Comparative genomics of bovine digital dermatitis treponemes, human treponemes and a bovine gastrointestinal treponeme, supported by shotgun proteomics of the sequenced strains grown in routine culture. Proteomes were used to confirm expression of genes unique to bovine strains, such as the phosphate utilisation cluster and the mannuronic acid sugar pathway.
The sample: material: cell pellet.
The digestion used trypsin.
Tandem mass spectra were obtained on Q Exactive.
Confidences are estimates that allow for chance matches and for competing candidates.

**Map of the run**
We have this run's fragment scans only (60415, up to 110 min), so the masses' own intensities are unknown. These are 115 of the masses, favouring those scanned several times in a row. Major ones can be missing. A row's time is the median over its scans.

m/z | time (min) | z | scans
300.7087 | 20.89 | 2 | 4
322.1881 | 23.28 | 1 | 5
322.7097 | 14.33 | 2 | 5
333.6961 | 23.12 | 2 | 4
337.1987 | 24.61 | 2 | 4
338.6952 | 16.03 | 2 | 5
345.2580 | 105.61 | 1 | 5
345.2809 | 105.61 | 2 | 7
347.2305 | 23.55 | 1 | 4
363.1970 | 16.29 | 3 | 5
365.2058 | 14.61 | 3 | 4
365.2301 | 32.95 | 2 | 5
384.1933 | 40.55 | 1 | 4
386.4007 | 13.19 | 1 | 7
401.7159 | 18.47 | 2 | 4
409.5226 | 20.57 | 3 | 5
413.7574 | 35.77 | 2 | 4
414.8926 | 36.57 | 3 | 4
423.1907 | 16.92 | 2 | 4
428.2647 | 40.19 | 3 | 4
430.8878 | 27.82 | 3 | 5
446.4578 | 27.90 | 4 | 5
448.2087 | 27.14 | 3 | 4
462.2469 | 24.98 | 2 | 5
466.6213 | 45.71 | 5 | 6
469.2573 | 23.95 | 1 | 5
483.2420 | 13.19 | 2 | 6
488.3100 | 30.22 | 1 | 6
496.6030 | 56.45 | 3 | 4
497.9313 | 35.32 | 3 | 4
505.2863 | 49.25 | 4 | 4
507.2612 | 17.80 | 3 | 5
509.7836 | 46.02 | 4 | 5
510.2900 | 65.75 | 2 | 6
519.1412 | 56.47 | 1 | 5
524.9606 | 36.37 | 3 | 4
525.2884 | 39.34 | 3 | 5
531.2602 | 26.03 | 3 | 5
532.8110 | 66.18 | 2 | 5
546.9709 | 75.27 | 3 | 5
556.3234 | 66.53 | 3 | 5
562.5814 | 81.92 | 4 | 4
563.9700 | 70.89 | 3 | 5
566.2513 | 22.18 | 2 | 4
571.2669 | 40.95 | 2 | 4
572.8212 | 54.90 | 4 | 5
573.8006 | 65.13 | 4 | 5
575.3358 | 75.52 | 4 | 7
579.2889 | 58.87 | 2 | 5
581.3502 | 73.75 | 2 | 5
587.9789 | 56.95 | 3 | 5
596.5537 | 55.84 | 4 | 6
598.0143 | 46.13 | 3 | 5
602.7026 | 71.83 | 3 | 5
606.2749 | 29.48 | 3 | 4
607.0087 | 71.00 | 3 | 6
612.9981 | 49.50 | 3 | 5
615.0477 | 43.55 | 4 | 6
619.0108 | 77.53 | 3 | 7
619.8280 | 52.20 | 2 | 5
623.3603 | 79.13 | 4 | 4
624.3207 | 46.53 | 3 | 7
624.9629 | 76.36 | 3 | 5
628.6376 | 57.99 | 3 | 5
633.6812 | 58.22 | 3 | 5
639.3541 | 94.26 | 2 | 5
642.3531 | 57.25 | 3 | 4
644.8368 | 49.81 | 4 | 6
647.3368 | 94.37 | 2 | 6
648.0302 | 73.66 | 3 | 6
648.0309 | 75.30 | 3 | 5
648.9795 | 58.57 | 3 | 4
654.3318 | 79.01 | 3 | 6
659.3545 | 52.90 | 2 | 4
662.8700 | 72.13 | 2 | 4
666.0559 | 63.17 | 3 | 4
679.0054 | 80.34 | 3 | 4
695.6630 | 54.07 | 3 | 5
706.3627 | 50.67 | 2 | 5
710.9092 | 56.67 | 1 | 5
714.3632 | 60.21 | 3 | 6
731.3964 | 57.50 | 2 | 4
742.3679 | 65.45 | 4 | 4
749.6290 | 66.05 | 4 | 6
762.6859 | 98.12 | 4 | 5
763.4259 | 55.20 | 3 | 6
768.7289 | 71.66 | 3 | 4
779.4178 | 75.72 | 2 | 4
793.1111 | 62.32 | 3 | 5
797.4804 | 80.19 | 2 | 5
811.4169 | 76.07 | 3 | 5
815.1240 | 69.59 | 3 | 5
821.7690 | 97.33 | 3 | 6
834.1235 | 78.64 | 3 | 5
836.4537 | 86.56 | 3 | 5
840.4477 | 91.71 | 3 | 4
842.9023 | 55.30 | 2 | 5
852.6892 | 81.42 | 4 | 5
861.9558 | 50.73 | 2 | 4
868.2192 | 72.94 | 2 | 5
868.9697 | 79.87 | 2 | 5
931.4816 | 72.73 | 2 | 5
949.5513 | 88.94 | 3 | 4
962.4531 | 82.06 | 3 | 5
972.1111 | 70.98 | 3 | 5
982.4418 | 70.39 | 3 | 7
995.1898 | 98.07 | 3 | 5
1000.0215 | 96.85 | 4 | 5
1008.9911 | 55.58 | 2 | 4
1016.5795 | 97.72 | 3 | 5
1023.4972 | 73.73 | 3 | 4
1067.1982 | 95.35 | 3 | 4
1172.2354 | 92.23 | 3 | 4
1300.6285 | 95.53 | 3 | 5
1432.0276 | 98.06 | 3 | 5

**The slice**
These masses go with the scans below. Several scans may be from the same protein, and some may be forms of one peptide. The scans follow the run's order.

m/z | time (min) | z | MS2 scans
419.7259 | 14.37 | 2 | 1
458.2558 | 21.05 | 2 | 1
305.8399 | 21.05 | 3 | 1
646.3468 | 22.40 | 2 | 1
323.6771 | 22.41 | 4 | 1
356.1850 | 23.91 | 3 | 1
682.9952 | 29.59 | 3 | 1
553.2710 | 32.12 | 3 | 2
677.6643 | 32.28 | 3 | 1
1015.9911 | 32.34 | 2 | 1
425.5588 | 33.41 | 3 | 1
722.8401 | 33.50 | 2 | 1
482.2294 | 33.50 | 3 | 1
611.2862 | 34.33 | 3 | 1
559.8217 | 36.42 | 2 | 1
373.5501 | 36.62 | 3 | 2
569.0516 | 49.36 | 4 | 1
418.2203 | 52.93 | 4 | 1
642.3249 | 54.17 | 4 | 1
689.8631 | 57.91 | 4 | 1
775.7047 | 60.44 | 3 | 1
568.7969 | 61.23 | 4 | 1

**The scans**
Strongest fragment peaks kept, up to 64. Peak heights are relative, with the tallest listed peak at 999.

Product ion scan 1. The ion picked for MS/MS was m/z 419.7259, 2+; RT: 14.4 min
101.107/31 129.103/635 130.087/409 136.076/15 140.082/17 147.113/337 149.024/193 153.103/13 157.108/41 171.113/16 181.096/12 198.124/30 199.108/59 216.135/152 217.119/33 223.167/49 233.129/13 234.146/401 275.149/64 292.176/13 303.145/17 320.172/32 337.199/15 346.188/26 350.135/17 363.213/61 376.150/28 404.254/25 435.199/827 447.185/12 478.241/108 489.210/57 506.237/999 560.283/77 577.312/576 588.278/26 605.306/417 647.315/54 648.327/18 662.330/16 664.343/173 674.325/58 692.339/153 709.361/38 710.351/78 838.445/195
Matched peaks: y1+ +K (147.113), y2+ +S (234.146), y4+ +AV (404.254), b2+ +RY (320.172), b3+ +D (435.199), b4+ +A (506.237), b5+ +V (605.306), b6+ +S (692.339), y1-H2O+ (129.103), y1-NH3+ (130.087), y2-H2O+ (216.135), y2-NH3+ (217.119), b2-NH3+ (303.145), b4-NH3+ (489.210), b5-NH3+ (588.278), b6-H2O+ (674.325), a2+ (292.176), a4+ (478.241), a5+ (577.312), a6+ (664.343), p+ (838.445), int(AV) (171.113), int(YDA) (350.135), imm(K) (101.107), imm(Y) (136.076)
Likeliest peptide: RYDAVSK
Confidence in the match: 99%
From: Cytochrome C oxidase subunit II (cfpA, A0A0B7GZM6, Treponema phagedenis)

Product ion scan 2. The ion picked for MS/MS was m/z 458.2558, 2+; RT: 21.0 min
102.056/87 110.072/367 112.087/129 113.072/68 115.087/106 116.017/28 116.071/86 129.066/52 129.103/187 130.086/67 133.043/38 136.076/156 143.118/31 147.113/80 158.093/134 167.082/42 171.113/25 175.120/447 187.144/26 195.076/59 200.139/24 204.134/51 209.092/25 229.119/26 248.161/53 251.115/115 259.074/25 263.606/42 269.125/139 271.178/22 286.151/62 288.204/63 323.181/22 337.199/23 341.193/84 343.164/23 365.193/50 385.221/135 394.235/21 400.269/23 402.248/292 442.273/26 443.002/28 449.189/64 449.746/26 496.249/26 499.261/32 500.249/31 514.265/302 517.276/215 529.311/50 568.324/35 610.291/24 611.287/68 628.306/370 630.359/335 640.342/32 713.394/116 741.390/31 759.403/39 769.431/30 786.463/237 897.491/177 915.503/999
Matched peaks: y1+ +R (175.120), y2+ +I (288.204), y3+ +N (402.248), y4+ +D (517.276), y5+ +L (630.359), y6+ +R (786.463), b2+ +ER (286.151), b4+ +LD (514.265), b5+ +N (628.306), b6+ +I (741.390), y1-NH3+ (158.093), y2-NH3+ (271.178), y3-NH3+ (385.221), y4-H2O+ (499.261), y4-NH3+ (500.249), y6-NH3+ (769.431), b2-NH3+ (269.125), b4-H2O+ (496.249), b5-H2O+ (610.291), b5-NH3+ (611.287), a1+ (102.056), a6+ (713.394), p-NH3++ (449.746), p+ (915.503), int(LD) (229.119), int(LDN) (343.164), imm(R-NH3) (112.087)
Likeliest peptide: ERLDNIR
Confidence in the match: 40%
Competing matches: ERIDNLR (40%); ERLDNLR (15%)
From: Cytochrome C oxidase subunit II (cfpA, A0A0B7GZM6, Treponema phagedenis)

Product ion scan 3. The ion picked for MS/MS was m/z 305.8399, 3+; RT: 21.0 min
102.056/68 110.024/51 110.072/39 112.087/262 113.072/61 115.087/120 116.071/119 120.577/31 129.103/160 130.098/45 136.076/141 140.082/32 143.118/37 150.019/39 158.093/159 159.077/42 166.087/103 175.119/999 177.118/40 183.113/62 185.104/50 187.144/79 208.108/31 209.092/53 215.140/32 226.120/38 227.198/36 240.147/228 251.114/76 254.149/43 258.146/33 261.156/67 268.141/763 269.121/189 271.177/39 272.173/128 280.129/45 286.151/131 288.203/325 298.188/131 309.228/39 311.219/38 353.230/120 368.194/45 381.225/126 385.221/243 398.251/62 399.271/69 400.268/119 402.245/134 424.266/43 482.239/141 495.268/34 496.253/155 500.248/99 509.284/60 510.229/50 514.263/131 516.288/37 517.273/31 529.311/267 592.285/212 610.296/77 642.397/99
Matched peaks: y1+ +R (175.119), y2+ +I (288.203), y3+ +N (402.245), y4+ +D (517.273), b2+ +ER (286.151), b4+ +LD (514.263), y1-NH3+ (158.093), y2-NH3+ (271.177), y3-NH3+ (385.221), y4-NH3+ (500.248), b2-H2O+ (268.141), b3-H2O+ (381.225), b4-H2O+ (496.253), b5-H2O+ (610.296), a1+ (102.056), imm(R-NH3) (112.087)
Likeliest peptide: ERLDNIR
Confidence in the match: 40%
Competing matches: ERIDNLR (40%); ERLDNLR (15%)
From: Cytochrome C oxidase subunit II (cfpA, A0A0B7GZM6, Treponema phagedenis)

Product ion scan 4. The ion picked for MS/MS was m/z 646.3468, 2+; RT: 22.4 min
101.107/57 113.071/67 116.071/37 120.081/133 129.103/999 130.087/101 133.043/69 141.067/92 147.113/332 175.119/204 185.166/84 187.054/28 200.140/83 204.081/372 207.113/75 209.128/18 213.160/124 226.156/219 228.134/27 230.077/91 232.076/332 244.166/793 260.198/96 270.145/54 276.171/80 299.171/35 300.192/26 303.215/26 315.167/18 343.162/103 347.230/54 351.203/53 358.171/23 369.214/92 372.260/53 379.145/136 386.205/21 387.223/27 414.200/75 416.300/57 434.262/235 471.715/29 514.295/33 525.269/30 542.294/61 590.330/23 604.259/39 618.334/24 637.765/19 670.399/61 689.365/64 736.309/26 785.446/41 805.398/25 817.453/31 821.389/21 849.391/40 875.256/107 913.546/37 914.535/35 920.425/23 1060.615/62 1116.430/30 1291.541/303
Matched peaks: y1+ +K (147.113), y2+ +P (244.166), y3+ +K (372.260), y7+ (785.446), y8+ +K (913.546), y9+ +F (1060.615), b2+ +C[+57.0215]A (232.076), b3+ +F (379.145), b6+ +KDN (736.309), b7+ +L (849.391), b8+ +A (920.425), y1-H2O+ (129.103), y1-NH3+ (130.087), y2-H2O+ (226.156), b5-H2O+ (604.259), a1+ (133.043), a2+ (204.081), int(NLA) (299.171), int(DNL) (343.162), int(KDN) (358.171), int(DNLA) (414.200), imm(K) (101.107), imm(F) (120.081)
Likeliest peptide: C[+57.0215]AFKDNLAKPK
Confidence in the match: 99%
From: Cytochrome C oxidase subunit II (cfpA, A0A0B7GZM6, Treponema phagedenis)

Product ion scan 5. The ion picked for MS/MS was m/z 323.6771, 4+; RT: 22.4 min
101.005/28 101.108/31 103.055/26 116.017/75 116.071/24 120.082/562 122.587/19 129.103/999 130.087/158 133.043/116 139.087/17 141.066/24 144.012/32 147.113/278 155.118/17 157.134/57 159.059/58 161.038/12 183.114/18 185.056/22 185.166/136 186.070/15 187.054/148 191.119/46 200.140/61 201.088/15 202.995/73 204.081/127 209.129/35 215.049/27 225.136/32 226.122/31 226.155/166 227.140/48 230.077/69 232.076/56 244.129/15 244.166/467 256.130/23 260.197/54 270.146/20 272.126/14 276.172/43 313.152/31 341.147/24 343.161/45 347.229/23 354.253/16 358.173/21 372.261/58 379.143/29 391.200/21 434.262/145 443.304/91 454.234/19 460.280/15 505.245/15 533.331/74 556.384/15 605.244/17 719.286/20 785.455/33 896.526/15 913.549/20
Same neutral mass as scan 4, at another charge and at about the same time. Recurring here: that scan's b2+, b3+, y1+, y2+, y3+, y7+ and y8+.
Matched peaks: y1+ +K (147.113), y2+ +P (244.166), y2++ (122.587), y3+ +K (372.261), y4+ +A (443.304), y5+ +L (556.384), y7+ +DN (785.455), y8+ +K (913.549), b2+ +C[+57.0215]A (232.076), b3+ +F (379.143), y1-H2O+ (129.103), y1-NH3+ (130.087), y2-H2O+ (226.155), y2-NH3+ (227.140), y3-H2O+ (354.253), y8-NH3+ (896.526), b5-NH3+ (605.244), b6-NH3+ (719.286), a1+ (133.043), a2+ (204.081), int(AK) (200.140), int(DN) (230.077), int(KD) (244.129), int(FK) (276.172), int(DNL) (343.161), int(KDN) (358.173), int(FKD) (391.200), int(FKDN) (505.245), imm(K) (101.108), imm(F) (120.082)
Likeliest peptide: C[+57.0215]AFKDNLAKPK
Confidence in the match: 99%
From: Cytochrome C oxidase subunit II (cfpA, A0A0B7GZM6, Treponema phagedenis)

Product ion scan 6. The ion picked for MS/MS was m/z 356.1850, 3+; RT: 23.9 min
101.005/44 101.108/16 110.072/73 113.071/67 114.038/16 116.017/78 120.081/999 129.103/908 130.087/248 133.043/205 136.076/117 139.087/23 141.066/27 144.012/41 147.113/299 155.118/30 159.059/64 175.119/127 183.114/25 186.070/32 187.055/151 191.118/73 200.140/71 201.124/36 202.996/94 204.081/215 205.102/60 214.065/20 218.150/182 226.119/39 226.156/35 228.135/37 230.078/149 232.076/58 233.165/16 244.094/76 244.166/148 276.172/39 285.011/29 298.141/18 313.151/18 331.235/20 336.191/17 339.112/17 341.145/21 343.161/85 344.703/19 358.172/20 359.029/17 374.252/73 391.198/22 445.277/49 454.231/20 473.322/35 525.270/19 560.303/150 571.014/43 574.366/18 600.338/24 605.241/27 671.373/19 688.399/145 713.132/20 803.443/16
Compared with scan 4, the neutral mass is about 225.15 Da lighter. Recurring here: scan 4's b2+ and y1+. Moved by the same mass: scan 4's y7+ to 560.303 (y5+ here), y8+ to 688.399 (y6+ here).
Matched peaks: y1+ +K (147.113), y2+ +A (218.150), y3+ +L (331.235), y4+ +N (445.277), y5+ +D (560.303), y6+ +K (688.399), y6++ (344.703), b2+ +C[+57.0215]A (232.076), y1-H2O+ (129.103), y1-NH3+ (130.087), y2-H2O+ (200.140), y2-NH3+ (201.124), y6-NH3+ (671.373), y6-NH3++ (336.191), b2-H2O+ (214.065), b5-NH3+ (605.241), a1+ (133.043), a2+ (204.081), int(NL) (228.135), int(DN) (230.078), int(FK) (276.172), int(DNL) (343.161), int(KDN) (358.172), int(FKD) (391.198), imm(K) (101.108), imm(F) (120.081)
Likeliest peptide: C[+57.0215]AFKDNLAK
Confidence in the match: 99%
From: Cytochrome C oxidase subunit II (cfpA, A0A0B7GZM6, Treponema phagedenis)

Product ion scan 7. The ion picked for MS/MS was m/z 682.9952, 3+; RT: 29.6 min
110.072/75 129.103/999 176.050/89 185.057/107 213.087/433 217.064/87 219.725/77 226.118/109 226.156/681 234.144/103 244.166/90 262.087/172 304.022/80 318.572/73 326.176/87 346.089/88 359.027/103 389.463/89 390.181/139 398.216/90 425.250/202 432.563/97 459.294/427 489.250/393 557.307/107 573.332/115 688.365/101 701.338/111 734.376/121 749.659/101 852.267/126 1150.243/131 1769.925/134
Matched peaks: y2+ +SK (234.144), y4+ +PK (459.294), y5+ +N (573.332), y6+ +D (688.365), b2+ +M[+15.9949]N (262.087), b3+ +K (390.181), b4+ +V (489.250), b6+ +PD (701.338), y1-H2O+ (129.103), b4-CH4SO+ (425.250), int(DDD) (346.089)
Likeliest peptide: M[+15.9949]NKVPDLTDDDVDNPKSK
Confidence in the match: 90%
From: Cytochrome C oxidase subunit II (cfpA, A0A0B7GZM6, Treponema phagedenis)

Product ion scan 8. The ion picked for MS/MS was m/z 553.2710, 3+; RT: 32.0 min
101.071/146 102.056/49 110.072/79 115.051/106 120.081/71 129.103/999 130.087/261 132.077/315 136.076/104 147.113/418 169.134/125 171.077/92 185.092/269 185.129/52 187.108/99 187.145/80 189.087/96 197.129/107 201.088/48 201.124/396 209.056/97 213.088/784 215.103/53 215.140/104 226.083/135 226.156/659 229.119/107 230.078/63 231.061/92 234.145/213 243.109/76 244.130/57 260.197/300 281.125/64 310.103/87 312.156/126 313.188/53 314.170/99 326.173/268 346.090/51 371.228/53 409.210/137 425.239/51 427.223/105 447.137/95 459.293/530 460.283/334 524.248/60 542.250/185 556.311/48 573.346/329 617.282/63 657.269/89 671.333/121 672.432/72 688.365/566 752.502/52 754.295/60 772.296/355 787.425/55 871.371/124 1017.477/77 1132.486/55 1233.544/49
Relative to scan 7, this peptide measures about 389.17 Da lighter. Recurring here: that scan's y2+, y4+, y5+ and y6+. Shifted by that mass: scan 7's b6+ to 312.156 (b3+ here).
Matched peaks: y1+ +K (147.113), y2+ +S (234.145), y4+ +PK (459.293), y5+ +N (573.346), y6+ +D (688.365), y7+ +V (787.425), y9+ +DD (1017.477), y11+ +TD (1233.544), y11++ (617.282), b2+ +VP (197.129), b3+ +D (312.156), b4+ +L (425.239), b8+ (871.371), y1-H2O+ (129.103), y1-NH3+ (130.087), y5-NH3+ (556.311), y6-NH3+ (671.333), a2+ (169.134), int(PKS) (313.188), int(PDL) (326.173), int(DDD) (346.090), int(TDDD) (447.137), int(PDLTD) (542.250), int(PDLTDD) (657.269)
Likeliest peptide: VPDLTDDDVDNPKSK
Confidence in the match: 99%
From: Cytochrome C oxidase subunit II (cfpA, A0A0B7GZM6, Treponema phagedenis)

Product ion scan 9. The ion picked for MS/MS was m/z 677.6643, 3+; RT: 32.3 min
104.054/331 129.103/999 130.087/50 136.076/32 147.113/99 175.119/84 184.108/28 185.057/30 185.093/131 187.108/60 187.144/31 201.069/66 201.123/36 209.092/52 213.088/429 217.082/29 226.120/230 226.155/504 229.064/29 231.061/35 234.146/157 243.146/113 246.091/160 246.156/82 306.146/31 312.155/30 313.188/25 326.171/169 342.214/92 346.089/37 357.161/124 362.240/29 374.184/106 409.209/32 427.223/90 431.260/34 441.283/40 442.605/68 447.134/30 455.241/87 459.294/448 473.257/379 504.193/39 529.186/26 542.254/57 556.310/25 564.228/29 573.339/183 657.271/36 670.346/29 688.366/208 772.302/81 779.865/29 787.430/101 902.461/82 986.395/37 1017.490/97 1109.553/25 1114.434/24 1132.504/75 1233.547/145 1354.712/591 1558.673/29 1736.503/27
Relative to scan 7, the neutral mass is about 15.99 Da lighter. Recurring here: scan 7's y2+, y4+, y5+ and y6+. Shifted by that mass: scan 7's b2+ to 246.091, b3+ to 374.184, b4+ to 473.257.
Matched peaks: y1+ +K (147.113), y2+ +S (234.146), y3+ +K (362.240), y4+ +P (459.294), y5+ +N (573.339), y6+ +D (688.366), y7+ +V (787.430), y8+ +D (902.461), y9+ +D (1017.490), y10+ +D (1132.504), y11+ +T (1233.547), y14++ +PDL (779.865), b2+ +MN (246.091), b3+ +K (374.184), b4+ +V (473.257), y1-H2O+ (129.103), y1-NH3+ (130.087), y4-H2O+ (441.283), y5-NH3+ (556.310), y6-H2O+ (670.346), b2-NH3+ (229.064), b3-NH3+ (357.161), b4-H2O+ (455.241), int(VPD) (312.155), int(PKS) (313.188), int(PDL) (326.171), int(NKV) (342.214), int(DDD) (346.089), int(TDDD) (447.134), int(PDLTDD) (657.271), imm(M) (104.054)
Likeliest peptide: MNKVPDLTDDDVDNPKSK
Confidence in the match: 99%
From: Cytochrome C oxidase subunit II (cfpA, A0A0B7GZM6, Treponema phagedenis)

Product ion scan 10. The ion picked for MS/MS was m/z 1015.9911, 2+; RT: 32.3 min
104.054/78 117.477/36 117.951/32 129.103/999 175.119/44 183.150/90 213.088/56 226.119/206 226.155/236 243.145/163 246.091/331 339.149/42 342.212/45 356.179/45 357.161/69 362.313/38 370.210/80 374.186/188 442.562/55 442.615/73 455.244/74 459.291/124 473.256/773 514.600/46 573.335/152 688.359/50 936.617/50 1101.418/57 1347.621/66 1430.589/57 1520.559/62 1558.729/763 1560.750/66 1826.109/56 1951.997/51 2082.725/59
Same neutral mass as scan 9, at another charge and at about the same time. Recurring here: that scan's b2+, b3+, b4+, y4+, y5+ and y6+.
Matched peaks: y4+ (459.291), y5+ +N (573.335), y6+ +D (688.359), y14+ (1558.729), b2+ +MN (246.091), b3+ +K (374.186), b4+ +V (473.256), y1-H2O+ (129.103), b3-H2O+ (356.179), b3-NH3+ (357.161), b4-H2O+ (455.244), int(PD) (213.088), int(PK) (226.155), int(NK) (243.145), int(NKV) (342.212), imm(M) (104.054)
Likeliest peptide: MNKVPDLTDDDVDNPKSK
Confidence in the match: 90%
From: Cytochrome C oxidase subunit II (cfpA, A0A0B7GZM6, Treponema phagedenis)

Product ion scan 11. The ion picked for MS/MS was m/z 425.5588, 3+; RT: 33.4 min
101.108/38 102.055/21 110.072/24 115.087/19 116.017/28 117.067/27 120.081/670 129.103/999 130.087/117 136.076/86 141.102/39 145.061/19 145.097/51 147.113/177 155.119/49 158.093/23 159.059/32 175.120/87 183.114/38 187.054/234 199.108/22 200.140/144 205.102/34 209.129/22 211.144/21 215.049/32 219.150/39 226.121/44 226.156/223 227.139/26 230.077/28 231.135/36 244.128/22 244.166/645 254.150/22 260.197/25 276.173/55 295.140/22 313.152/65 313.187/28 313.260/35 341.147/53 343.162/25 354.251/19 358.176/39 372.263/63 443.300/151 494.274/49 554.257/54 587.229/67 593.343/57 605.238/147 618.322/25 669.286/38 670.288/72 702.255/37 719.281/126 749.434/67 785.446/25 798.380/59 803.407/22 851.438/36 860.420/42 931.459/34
Compared with scan 4, this peptide measures about 17.02 Da lighter. Shared peaks include scan 4's y1+, y2+, y3+ and y7+. Shifted by that mass: that scan's b2+ to 215.049, b6+ to 719.281.
Matched peaks: y1+ +K (147.113), y2+ +P (244.166), y3+ +K (372.263), y4+ +A (443.300), y7+ +DNL (785.446), b2+ +C[+39.9949]A (215.049), b5+ +FKD (605.238), b6+ +N (719.281), y1-H2O+ (129.103), y1-NH3+ (130.087), y2-H2O+ (226.156), y2-NH3+ (227.139), y3-H2O+ (354.251), b5-H2O+ (587.229), b6-NH3+ (702.255), a1+ (116.017), a2+ (187.054), int(AK) (200.140), int(DN) (230.077), int(KD) (244.128), int(FK) (276.173), int(DNL) (343.162), imm(K) (101.108), imm(F) (120.081)
Likeliest peptide: C[+39.9949]AFKDNLAKPK
Confidence in the match: 75%
From: Cytochrome C oxidase subunit II (cfpA, A0A0B7GZM6, Treponema phagedenis), if the peptide is right

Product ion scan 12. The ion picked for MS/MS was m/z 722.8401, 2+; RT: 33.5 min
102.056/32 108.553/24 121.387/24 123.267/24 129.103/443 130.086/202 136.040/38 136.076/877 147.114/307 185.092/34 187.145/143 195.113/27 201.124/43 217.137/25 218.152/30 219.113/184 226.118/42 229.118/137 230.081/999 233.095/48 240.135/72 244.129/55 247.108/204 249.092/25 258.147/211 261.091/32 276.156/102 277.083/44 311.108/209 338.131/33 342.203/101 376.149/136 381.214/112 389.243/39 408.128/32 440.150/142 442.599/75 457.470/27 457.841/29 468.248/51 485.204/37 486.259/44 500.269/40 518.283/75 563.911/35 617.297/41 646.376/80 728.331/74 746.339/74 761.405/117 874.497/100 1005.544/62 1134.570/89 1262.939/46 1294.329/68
Matched peaks: y1+ +K (147.114), y2+ +E (276.156), y3+ +I (389.243), y4+ +E (518.283), y5+ +K (646.376), y6+ +D (761.405), y7+ +I (874.497), y8+ +M (1005.544), y9+ +E (1134.570), b2+ +YM[+15.9949] (311.108), b3+ +E (440.150), y1-H2O+ (129.103), y1-NH3+ (130.086), y2-H2O+ (258.147), y4-H2O+ (500.269), b2-CH4SO+ (247.108), b3-CH4SO+ (376.149), int(ID-CO) (201.124), int(ID) (229.118), int(EM-CO) (233.095), int(DK) (244.129), int(EM) (261.091), int(M[+15.9949]EM) (408.128), int(IDKE) (486.259), imm(E) (102.056), imm(Y) (136.076)
Likeliest peptide: YM[+15.9949]EMIDKEIEK
Confidence in the match: 99%
From: Cytochrome C oxidase subunit II (cfpA, A0A0B7GZM6, Treponema phagedenis)

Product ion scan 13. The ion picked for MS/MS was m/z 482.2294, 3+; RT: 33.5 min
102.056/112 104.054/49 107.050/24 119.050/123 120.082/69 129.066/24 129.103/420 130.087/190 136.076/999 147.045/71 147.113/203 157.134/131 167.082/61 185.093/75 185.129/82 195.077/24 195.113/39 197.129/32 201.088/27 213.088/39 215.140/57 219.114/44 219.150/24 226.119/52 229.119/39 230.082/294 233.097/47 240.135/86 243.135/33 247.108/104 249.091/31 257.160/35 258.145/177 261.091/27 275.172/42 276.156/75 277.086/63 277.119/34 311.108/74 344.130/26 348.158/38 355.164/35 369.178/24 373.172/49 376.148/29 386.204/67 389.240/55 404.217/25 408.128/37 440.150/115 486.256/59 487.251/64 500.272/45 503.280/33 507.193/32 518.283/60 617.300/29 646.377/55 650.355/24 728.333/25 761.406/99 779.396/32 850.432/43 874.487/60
The same neutral mass as scan 12, in a different charge state and at about the same time. The peaks in common include that scan's b3+, y1+, y2+, y3+, y4+, y5+, y6+ and y7+.
Matched peaks: y1+ +K (147.113), y2+ +E (276.156), y3+ +I (389.240), y4+ +E (518.283), y5+ +K (646.377), y6+ +D (761.406), y7+ +I (874.487), b2+ +YM[+15.9949] (311.108), b3+ +E (440.150), y1-H2O+ (129.103), y1-NH3+ (130.087), y2-H2O+ (258.145), y4-H2O+ (500.272), b2-CH4SO+ (247.108), b3-CH4SO+ (376.148), b4-CH4SO+ (507.193), int(EI-CO) (215.140), int(ID) (229.119), int(EM-CO) (233.097), int(EI) (243.135), int(M[+15.9949]E-CO) (249.091), int(EM) (261.091), int(M[+15.9949]E) (277.086), int(DKE-H2O) (355.164), int(DKE) (373.172), int(M[+15.9949]EM) (408.128), int(IDKE) (486.256), imm(E) (102.056), imm(M) (104.054), imm(Y) (136.076)
Likeliest peptide: YM[+15.9949]EMIDKEIEK
Confidence in the match: 98%
From: Cytochrome C oxidase subunit II (cfpA, A0A0B7GZM6, Treponema phagedenis)
Looks chimeric with: LAEFVEQK (2+), giving b2+ (185.129), y2+ (275.172), y3+ (404.217), y4+ (503.280), y5+ (650.355), y6+ (779.396), y7+ (850.432)

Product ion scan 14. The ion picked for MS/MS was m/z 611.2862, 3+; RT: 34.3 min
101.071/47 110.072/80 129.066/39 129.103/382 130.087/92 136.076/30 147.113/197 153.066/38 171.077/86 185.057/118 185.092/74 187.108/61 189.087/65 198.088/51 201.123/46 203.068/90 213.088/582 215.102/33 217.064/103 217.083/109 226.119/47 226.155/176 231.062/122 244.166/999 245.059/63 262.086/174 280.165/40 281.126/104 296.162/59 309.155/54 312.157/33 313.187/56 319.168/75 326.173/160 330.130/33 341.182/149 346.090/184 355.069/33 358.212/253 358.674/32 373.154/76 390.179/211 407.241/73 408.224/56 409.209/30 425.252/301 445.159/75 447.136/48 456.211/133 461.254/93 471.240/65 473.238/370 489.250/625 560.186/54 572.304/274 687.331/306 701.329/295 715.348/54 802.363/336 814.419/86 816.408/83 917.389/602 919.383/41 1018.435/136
Against scan 7, the neutral mass is about 215.13 Da lighter. Shared peaks include scan 7's b2+, b3+, b4+ and b6+. Shifted by that mass: scan 7's y4+ to 244.166 (y2+ here), y5+ to 358.212 (y3+ here), y6+ to 473.238 (y4+ here).
Matched peaks: y1+ +K (147.113), y2+ +P (244.166), y3+ +N (358.212), y4+ +D (473.238), y5+ +V (572.304), y6+ +D (687.331), y7+ +D (802.363), y8+ +D (917.389), y9+ +T (1018.435), b2+ +M[+15.9949]N (262.086), b3+ +K (390.179), b4+ +V (489.250), b6+ +PD (701.329), b7+ +L (814.419), y1-H2O+ (129.103), y1-NH3+ (130.087), y2-H2O+ (226.155), y3-NH3+ (341.182), y4-NH3+ (456.211), b2-CH4SO+ (198.088), b2-NH3+ (245.059), b3-NH3+ (373.154), b4-CH4SO+ (425.252), b4-H2O+ (471.240), a4+ (461.254), int(PD-CO) (185.092), int(DV-CO) (187.108), int(TD-CO) (189.087), int(DD-CO) (203.068), int(PD) (213.088), int(DV) (215.102), int(TD) (217.083), int(DD) (231.062), int(VPD) (312.157), int(PDL) (326.173), int(DDV) (330.130), int(DDD) (346.090), int(DDDV) (445.159), int(TDDD) (447.136)
Likeliest peptide: M[+15.9949]NKVPDLTDDDVDNPK
Confidence in the match: 99%
From: Cytochrome C oxidase subunit II (cfpA, A0A0B7GZM6, Treponema phagedenis)

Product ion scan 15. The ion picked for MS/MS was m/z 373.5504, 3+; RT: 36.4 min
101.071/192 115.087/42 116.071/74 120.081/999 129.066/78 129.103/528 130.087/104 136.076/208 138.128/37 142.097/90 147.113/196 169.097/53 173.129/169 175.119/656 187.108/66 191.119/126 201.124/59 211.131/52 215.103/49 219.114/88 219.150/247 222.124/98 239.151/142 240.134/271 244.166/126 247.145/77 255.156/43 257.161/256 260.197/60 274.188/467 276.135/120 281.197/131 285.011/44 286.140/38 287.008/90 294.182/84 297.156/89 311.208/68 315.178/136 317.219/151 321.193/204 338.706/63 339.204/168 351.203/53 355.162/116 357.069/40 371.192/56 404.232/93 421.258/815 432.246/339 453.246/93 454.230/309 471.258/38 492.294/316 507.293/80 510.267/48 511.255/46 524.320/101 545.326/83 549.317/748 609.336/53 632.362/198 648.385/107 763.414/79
Matched peaks: y1+ +R (175.119), y2+ +V (274.188), y3+ +F (421.258), y3++ (211.131), y4+ +A (492.294), y5+ +G (549.317), y6+ +V (648.385), y7+ +D (763.414), b2+ +QK (257.161), b4+ +VD (471.258), y3-NH3+ (404.232), b2-H2O+ (239.151), b2-NH3+ (240.134), b3-NH3+ (339.204), b4-H2O+ (453.246), b4-NH3+ (454.230), b6-H2O+ (609.336), a1+ (101.071), int(GA) (129.066), int(VD-CO) (187.108), int(AF-CO) (191.119), int(VD) (215.103), int(AF) (219.114), int(FV-CO) (219.150), int(FV) (247.145), int(GAF) (276.135), int(VDVG) (371.192), imm(F) (120.081)
Likeliest peptide: QKVDVGAFVR
Confidence in the match: 99%
From: Cytochrome C oxidase subunit II (cfpA, A0A0B7GZM6, Treponema phagedenis)

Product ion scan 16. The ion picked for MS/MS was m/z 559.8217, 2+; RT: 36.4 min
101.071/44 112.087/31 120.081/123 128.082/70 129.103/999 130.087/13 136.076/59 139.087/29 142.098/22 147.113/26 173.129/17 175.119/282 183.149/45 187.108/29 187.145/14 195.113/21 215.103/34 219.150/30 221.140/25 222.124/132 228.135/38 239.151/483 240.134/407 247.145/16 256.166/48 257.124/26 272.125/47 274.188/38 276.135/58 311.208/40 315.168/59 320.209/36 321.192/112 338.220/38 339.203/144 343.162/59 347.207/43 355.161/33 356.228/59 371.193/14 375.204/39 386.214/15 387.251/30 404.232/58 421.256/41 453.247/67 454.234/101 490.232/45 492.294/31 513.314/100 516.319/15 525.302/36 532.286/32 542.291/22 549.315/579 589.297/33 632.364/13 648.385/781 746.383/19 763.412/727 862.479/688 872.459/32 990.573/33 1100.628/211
The same neutral mass as scan 15, at another charge and at about the same time. Shared peaks include that scan's y1+, y2+, y3+, y4+, y5+, y6+ and y7+.
Matched peaks: y1+ +R (175.119), y2+ +V (274.188), y3+ +F (421.256), y4+ +A (492.294), y5+ +G (549.315), y6+ +V (648.385), y7+ +D (763.412), y8+ +V (862.479), y9+ +K (990.573), b3+ +QKV (356.228), y3-NH3+ (404.232), y5-NH3+ (532.286), y7-NH3+ (746.383), b2-H2O+ (239.151), b2-NH3+ (240.134), b3-H2O+ (338.220), b3-NH3+ (339.203), b4-H2O+ (453.247), b4-NH3+ (454.234), a1+ (101.071), int(VD-CO) (187.108), int(VD) (215.103), int(FV-CO) (219.150), int(VGA) (228.135), int(FV) (247.145), int(DVG) (272.125), int(GAF) (276.135), int(DVGA) (343.162), int(VDVG) (371.193), int(VGAF) (375.204), imm(R-NH3) (112.087), imm(F) (120.081)
Likeliest peptide: QKVDVGAFVR
Confidence in the match: 99%
From: Cytochrome C oxidase subunit II (cfpA, A0A0B7GZM6, Treponema phagedenis)

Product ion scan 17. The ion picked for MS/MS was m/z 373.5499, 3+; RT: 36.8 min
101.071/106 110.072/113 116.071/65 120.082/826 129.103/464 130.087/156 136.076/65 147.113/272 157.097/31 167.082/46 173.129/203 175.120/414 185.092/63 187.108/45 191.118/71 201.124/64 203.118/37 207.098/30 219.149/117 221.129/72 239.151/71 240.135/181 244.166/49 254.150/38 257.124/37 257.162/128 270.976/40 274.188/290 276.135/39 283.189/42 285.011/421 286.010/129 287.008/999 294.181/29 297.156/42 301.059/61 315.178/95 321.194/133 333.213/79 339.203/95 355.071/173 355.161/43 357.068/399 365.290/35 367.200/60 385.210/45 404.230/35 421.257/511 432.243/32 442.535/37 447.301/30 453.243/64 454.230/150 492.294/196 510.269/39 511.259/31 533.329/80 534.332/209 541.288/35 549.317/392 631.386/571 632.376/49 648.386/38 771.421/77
Same neutral mass as scan 16, at another charge and at about the same time. The peaks in common include scan 16's y1+, y2+, y3+, y4+, y5+ and y6+.
Matched peaks: y1+ +R (175.120), y2+ +V (274.188), y3+ +F (421.257), y4+ +A (492.294), y5+ +G (549.317), y6+ +V (648.386), b2+ +QK (257.162), y3-NH3+ (404.230), b2-H2O+ (239.151), b2-NH3+ (240.135), b3-NH3+ (339.203), b4-H2O+ (453.243), b4-NH3+ (454.230), a1+ (101.071), int(GAF) (276.135), imm(F) (120.082)
Likeliest peptide: QKVDVGAFVR
Confidence in the match: 99%
From: Cytochrome C oxidase subunit II (cfpA, A0A0B7GZM6, Treponema phagedenis)

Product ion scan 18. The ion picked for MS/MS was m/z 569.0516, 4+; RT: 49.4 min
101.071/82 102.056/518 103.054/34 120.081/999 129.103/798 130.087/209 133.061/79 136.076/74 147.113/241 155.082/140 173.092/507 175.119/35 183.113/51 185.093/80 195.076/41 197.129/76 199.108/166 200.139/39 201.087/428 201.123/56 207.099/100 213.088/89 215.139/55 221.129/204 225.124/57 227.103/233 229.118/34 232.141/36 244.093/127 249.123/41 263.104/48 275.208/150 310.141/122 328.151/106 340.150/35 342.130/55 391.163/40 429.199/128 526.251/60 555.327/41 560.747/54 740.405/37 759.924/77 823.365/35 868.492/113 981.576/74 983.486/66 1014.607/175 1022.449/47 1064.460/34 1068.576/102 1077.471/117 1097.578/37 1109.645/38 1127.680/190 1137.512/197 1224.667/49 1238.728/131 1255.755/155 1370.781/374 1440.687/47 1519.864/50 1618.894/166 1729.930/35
Matched peaks: y1+ +K (147.113), y2+ +K (275.208), y8+ (1014.607), y10+ +QL (1255.755), y11+ +D (1370.781), y13+ +TF (1618.894), b2+ +AE (201.087), b4+ +ID (429.199), b5+ +P (526.251), y1-H2O+ (129.103), y1-NH3+ (130.087), y10-NH3+ (1238.728), y14-H2O+ (1729.930), a2+ (173.092), int(DP-CO) (185.093), int(PE-CO) (199.108), int(ID-CO) (201.123), int(DP) (213.088), int(TF-CO) (221.129), int(PE) (227.103), int(ID) (229.118), int(DQ) (244.093), int(TF) (249.123), int(FD) (263.104), int(PET-H2O) (310.141), int(PET) (328.151), int(DPE) (342.130), int(FDQ) (391.163), imm(Q) (101.071), imm(E) (102.056), imm(F) (120.081)
Likeliest peptide: AEIDPETFDQLNIRENLKK
Confidence in the match: 50%
Competing matches: AEIDPETFDQLNIRENIKK (50%)
From: Cytochrome C oxidase subunit II (cfpA, A0A0B7GZM6, Treponema phagedenis)

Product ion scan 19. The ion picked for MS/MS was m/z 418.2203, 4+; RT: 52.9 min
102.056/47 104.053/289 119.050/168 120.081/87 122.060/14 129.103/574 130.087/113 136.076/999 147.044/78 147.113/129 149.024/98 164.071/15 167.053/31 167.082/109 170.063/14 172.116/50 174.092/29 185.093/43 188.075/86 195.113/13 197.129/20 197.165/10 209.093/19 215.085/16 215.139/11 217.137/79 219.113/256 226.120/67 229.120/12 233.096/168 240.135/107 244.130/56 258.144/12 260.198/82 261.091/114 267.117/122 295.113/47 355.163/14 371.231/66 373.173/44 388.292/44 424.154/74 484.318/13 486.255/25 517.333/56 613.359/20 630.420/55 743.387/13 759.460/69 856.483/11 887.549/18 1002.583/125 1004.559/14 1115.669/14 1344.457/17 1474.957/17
Matched peaks: y1+ +K (147.113), y2+ +L (260.198), y3+ +K (388.292), y4+ +E (517.333), y5+ +I (630.420), y6+ +E (759.460), y7+ +K (887.549), y8+ +D (1002.583), y9+ +I (1115.669), b2+ +YM (295.113), b3+ +E (424.154), y1-H2O+ (129.103), y1-NH3+ (130.087), y6-H2O++ (371.231), a2+ (267.117), int(ID) (229.120), int(ME-CO) (233.096), int(KE-H2O) (240.135), int(DK) (244.130), int(KE) (258.144), int(ME) (261.091), int(DKE-H2O) (355.163), int(DKE) (373.173), int(IDKE) (486.255), imm(E) (102.056), imm(M) (104.053), imm(Y) (136.076)
Likeliest peptide: YMEMIDKEIEKLK
Confidence in the match: 99%
From: Cytochrome C oxidase subunit II (cfpA, A0A0B7GZM6, Treponema phagedenis)

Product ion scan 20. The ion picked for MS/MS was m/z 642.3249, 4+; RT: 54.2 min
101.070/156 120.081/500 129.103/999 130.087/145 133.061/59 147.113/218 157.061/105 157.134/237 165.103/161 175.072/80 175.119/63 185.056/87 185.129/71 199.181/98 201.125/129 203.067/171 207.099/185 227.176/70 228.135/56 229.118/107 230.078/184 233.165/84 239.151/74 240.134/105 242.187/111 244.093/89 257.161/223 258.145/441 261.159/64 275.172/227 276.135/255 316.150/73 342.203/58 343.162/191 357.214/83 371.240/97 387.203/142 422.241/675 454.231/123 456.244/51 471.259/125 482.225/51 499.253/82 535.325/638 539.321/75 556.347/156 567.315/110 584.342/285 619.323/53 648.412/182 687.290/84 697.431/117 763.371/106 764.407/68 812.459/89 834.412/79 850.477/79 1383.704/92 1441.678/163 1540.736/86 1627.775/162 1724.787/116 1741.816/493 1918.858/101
Matched peaks: y1+ +K (147.113), y2+ +Q (275.172), y3+ +F (422.241), y4+ +I (535.325), y5+ +I (648.412), y7+ +SD (850.477), y12+ (1441.678), b2+ +LK (242.187), b3+ +D (357.214), b4+ +N (471.259), b5+ +L (584.342), b6+ +I (697.431), b7+ +D (812.459), b12+ (1383.704), b17+ (1918.858), y1-H2O+ (129.103), y1-NH3+ (130.087), y2-H2O+ (257.161), y2-NH3+ (258.145), b4-NH3+ (454.231), b5-NH3+ (567.315), b11-NH3++ (619.323), a5+ (556.347), int(SD-CO) (175.072), int(SD-H2O) (185.056), int(LI-CO) (199.181), int(ID-CO) (201.125), int(SD) (203.067), int(LI) (227.176), int(NL) (228.135), int(ID) (229.118), int(DN) (230.078), int(IF-CO) (233.165), int(DQ) (244.093), int(IF) (261.159), int(FQ) (276.135), int(SDI) (316.150), int(LID) (342.203), int(DNL) (343.162), int(DNLI) (456.244), imm(Q) (101.070), imm(F) (120.081)
Likeliest peptide: LKDNLIDQGKEEMSDSDIIFQK
Confidence in the match: 99%
From: Cytochrome C oxidase subunit II (cfpA, A0A0B7GZM6, Treponema phagedenis)

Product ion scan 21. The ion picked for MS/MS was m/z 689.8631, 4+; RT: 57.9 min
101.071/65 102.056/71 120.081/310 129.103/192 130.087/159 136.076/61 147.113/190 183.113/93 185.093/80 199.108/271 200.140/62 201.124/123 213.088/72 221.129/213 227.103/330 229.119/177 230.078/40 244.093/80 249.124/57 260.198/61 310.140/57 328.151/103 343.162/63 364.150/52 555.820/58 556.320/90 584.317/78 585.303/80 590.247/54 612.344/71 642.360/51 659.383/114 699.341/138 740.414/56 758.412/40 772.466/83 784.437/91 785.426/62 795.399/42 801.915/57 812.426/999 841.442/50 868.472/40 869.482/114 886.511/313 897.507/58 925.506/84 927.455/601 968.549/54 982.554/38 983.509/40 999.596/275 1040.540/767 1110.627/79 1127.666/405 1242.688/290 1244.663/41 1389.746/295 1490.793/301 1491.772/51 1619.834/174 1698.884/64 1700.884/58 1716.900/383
Matched peaks: y1+ +K (147.113), y2+ +I (260.198), y5+ +REN (659.383), y6+ +I (772.466), y7+ +N (886.511), y8+ +L (999.596), y9+ +Q (1127.666), y10+ +D (1242.688), y11+ +F (1389.746), y12+ +T (1490.793), y13+ +E (1619.834), y14+ +P (1716.900), b2+ +ID (229.119), b3+ +N (343.162), b5+ +LR (612.344), b7+ +AE (812.426), b8+ +I (925.506), b9+ +D (1040.540), y1-H2O+ (129.103), y1-NH3+ (130.087), y5-NH3+ (642.360), y7-NH3+ (869.482), y8-NH3+ (982.554), y9-NH3+ (1110.627), y9-NH3++ (555.820), y13-NH3++ (801.915), y14-H2O+ (1698.884), b7-NH3+ (795.399), b16-NH3++ (927.455), a2+ (201.124), a7+ (784.437), int(DP-CO) (185.093), int(PE-CO) (199.108), int(DP) (213.088), int(TF-CO) (221.129), int(PE) (227.103), int(DN) (230.078), int(DQ) (244.093), int(TF) (249.124), int(PET-H2O) (310.140), int(PET) (328.151), int(TFD) (364.150), int(PETFD) (590.247), imm(Q) (101.071), imm(E) (102.056), imm(F) (120.081)
Likeliest peptide: IDNLRAEIDPETFDQLNIRENIK
Confidence in the match: 99%
From: Cytochrome C oxidase subunit II (cfpA, A0A0B7GZM6, Treponema phagedenis)

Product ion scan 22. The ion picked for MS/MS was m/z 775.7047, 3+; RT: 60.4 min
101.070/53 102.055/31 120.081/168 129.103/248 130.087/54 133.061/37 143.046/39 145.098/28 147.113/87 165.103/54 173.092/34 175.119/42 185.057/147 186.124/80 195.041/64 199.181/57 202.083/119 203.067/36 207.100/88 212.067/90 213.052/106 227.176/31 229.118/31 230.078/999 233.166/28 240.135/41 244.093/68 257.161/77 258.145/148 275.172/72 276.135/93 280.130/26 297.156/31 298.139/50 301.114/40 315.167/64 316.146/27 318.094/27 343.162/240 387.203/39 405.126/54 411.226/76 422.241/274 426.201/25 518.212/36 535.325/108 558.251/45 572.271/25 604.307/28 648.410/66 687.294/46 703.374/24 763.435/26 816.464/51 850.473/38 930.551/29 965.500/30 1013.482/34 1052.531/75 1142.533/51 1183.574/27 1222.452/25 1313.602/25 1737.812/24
Compared with scan 20, this peptide measures about 241.18 Da lighter. The peaks in common include that scan's y1+, y2+, y3+, y4+, y5+ and y7+. Moved by the same mass: scan 20's b4+ to 230.078 (b2+ here), b5+ to 343.162 (b3+ here), b12+ to 1142.533 (b10+ here).
Matched peaks: y1+ +K (147.113), y2+ +Q (275.172), y3+ +F (422.241), y4+ +I (535.325), y5+ +I (648.410), y6+ +D (763.435), y7+ +S (850.473), y8+ +D (965.500), y9+ +S (1052.531), y10+ +M (1183.574), b2+ +DN (230.078), b3+ +L (343.162), b9+ (1013.482), b10+ +E (1142.533), y1-H2O+ (129.103), y1-NH3+ (130.087), y2-H2O+ (257.161), y2-NH3+ (258.145), y15-NH3+ (1737.812), b2-H2O+ (212.067), b2-NH3+ (213.052), a2+ (202.083), a3+ (315.167), int(SD-H2O) (185.057), int(GK) (186.124), int(LI-CO) (199.181), int(SD) (203.067), int(LI) (227.176), int(ID) (229.118), int(DQ) (244.093), int(FQ) (276.135), int(DQG) (301.114), int(DSD) (318.094), int(SDSD) (405.126), imm(Q) (101.070), imm(E) (102.055), imm(F) (120.081)
Likeliest peptide: DNLIDQGKEEMSDSDIIFQK
Confidence in the match: 99%
From: Cytochrome C oxidase subunit II (cfpA, A0A0B7GZM6, Treponema phagedenis)

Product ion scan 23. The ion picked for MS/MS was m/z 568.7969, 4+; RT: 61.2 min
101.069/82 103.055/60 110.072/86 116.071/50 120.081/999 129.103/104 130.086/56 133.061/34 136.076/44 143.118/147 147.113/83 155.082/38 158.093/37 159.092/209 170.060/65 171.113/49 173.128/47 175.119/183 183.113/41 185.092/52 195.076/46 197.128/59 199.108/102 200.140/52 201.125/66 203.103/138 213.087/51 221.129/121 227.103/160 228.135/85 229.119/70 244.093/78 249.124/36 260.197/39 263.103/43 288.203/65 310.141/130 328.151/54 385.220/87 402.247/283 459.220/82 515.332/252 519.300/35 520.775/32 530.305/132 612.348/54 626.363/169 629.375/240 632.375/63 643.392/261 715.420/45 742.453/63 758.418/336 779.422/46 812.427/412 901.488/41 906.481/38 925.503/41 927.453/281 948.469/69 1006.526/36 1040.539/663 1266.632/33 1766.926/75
Relative to scan 21, the neutral mass is about 484.26 Da lighter. Shared peaks include that scan's b2+, b5+, b7+, b8+ and b9+. Moved by the same mass: scan 21's y5+ to 175.119 (y1+ here), y6+ to 288.203 (y2+ here), y7+ to 402.247 (y3+ here), y8+ to 515.332 (y4+ here), y9+ to 643.392 (y5+ here).
Matched peaks: y1+ +R (175.119), y2+ +I (288.203), y3+ +N (402.247), y4+ +L (515.332), y5+ +Q (643.392), y6+ +D (758.418), y8+ +TF (1006.526), b2+ +ID (229.119), b5+ +NLR (612.348), b7+ +AE (812.427), b8+ +I (925.503), b9+ +D (1040.539), b9++ (520.775), b11+ +PE (1266.632), y1-NH3+ (158.093), y3-NH3+ (385.220), y5-NH3+ (626.363), b16-NH3++ (927.453), a2+ (201.125), int(DP-CO) (185.092), int(PE-CO) (199.108), int(NL-CO) (200.140), int(DP) (213.087), int(TF-CO) (221.129), int(PE) (227.103), int(NL) (228.135), int(DQ) (244.093), int(TF) (249.124), int(FD) (263.103), int(PET-H2O) (310.141), int(PET) (328.151), imm(F) (120.081)
Likeliest peptide: IDNLRAEIDPETFDQLNIR
Confidence in the match: 99%
From: Cytochrome C oxidase subunit II (cfpA, A0A0B7GZM6, Treponema phagedenis)

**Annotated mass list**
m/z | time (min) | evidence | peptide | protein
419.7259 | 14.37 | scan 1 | RYDAVSK | cfpA
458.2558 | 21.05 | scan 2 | ERLDNIR (I or L uncertain) | cfpA
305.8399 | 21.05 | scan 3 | ERLDNIR (I or L uncertain) | cfpA
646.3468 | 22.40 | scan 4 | C[+57.0215]AFKDNLAKPK | cfpA
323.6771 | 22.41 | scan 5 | C[+57.0215]AFKDNLAKPK | cfpA
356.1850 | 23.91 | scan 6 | C[+57.0215]AFKDNLAK | cfpA
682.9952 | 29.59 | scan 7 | M[+15.9949]NKVPDLTDDDVDNPKSK | cfpA
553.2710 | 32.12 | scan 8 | VPDLTDDDVDNPKSK | cfpA
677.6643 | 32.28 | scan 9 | MNKVPDLTDDDVDNPKSK | cfpA
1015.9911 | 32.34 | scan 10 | MNKVPDLTDDDVDNPKSK | cfpA
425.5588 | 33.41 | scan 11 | C[+39.9949]AFKDNLAKPK (uncertain) | cfpA, if the peptide is right
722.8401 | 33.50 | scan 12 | YM[+15.9949]EMIDKEIEK | cfpA
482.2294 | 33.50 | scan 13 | YM[+15.9949]EMIDKEIEK | cfpA
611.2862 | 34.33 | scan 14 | M[+15.9949]NKVPDLTDDDVDNPK | cfpA
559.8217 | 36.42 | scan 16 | QKVDVGAFVR | cfpA
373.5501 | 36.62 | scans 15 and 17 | QKVDVGAFVR | cfpA
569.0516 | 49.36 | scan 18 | AEIDPETFDQLNIRENLKK (I or L uncertain) | cfpA
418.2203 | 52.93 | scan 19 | YMEMIDKEIEKLK | cfpA
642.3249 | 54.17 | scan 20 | LKDNLIDQGKEEMSDSDIIFQK | cfpA
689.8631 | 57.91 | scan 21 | IDNLRAEIDPETFDQLNIRENIK | cfpA
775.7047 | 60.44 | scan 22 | DNLIDQGKEEMSDSDIIFQK | cfpA
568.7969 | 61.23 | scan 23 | IDNLRAEIDPETFDQLNIR | cfpA

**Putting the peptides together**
- Scans 1, 2, 3, 4, 5, 6, 7, 8, 9, 10, 12, 13, 14, 15, 16, 17, 18, 19, 20, 21, 22 and 23: 15 peptides of Cytochrome C oxidase subunit II (cfpA, A0A0B7GZM6, Treponema phagedenis). These scans cover residues 172-181, 191-201, 240-297 and 301-326 of its 679 residues. Scan 11 may belong here too.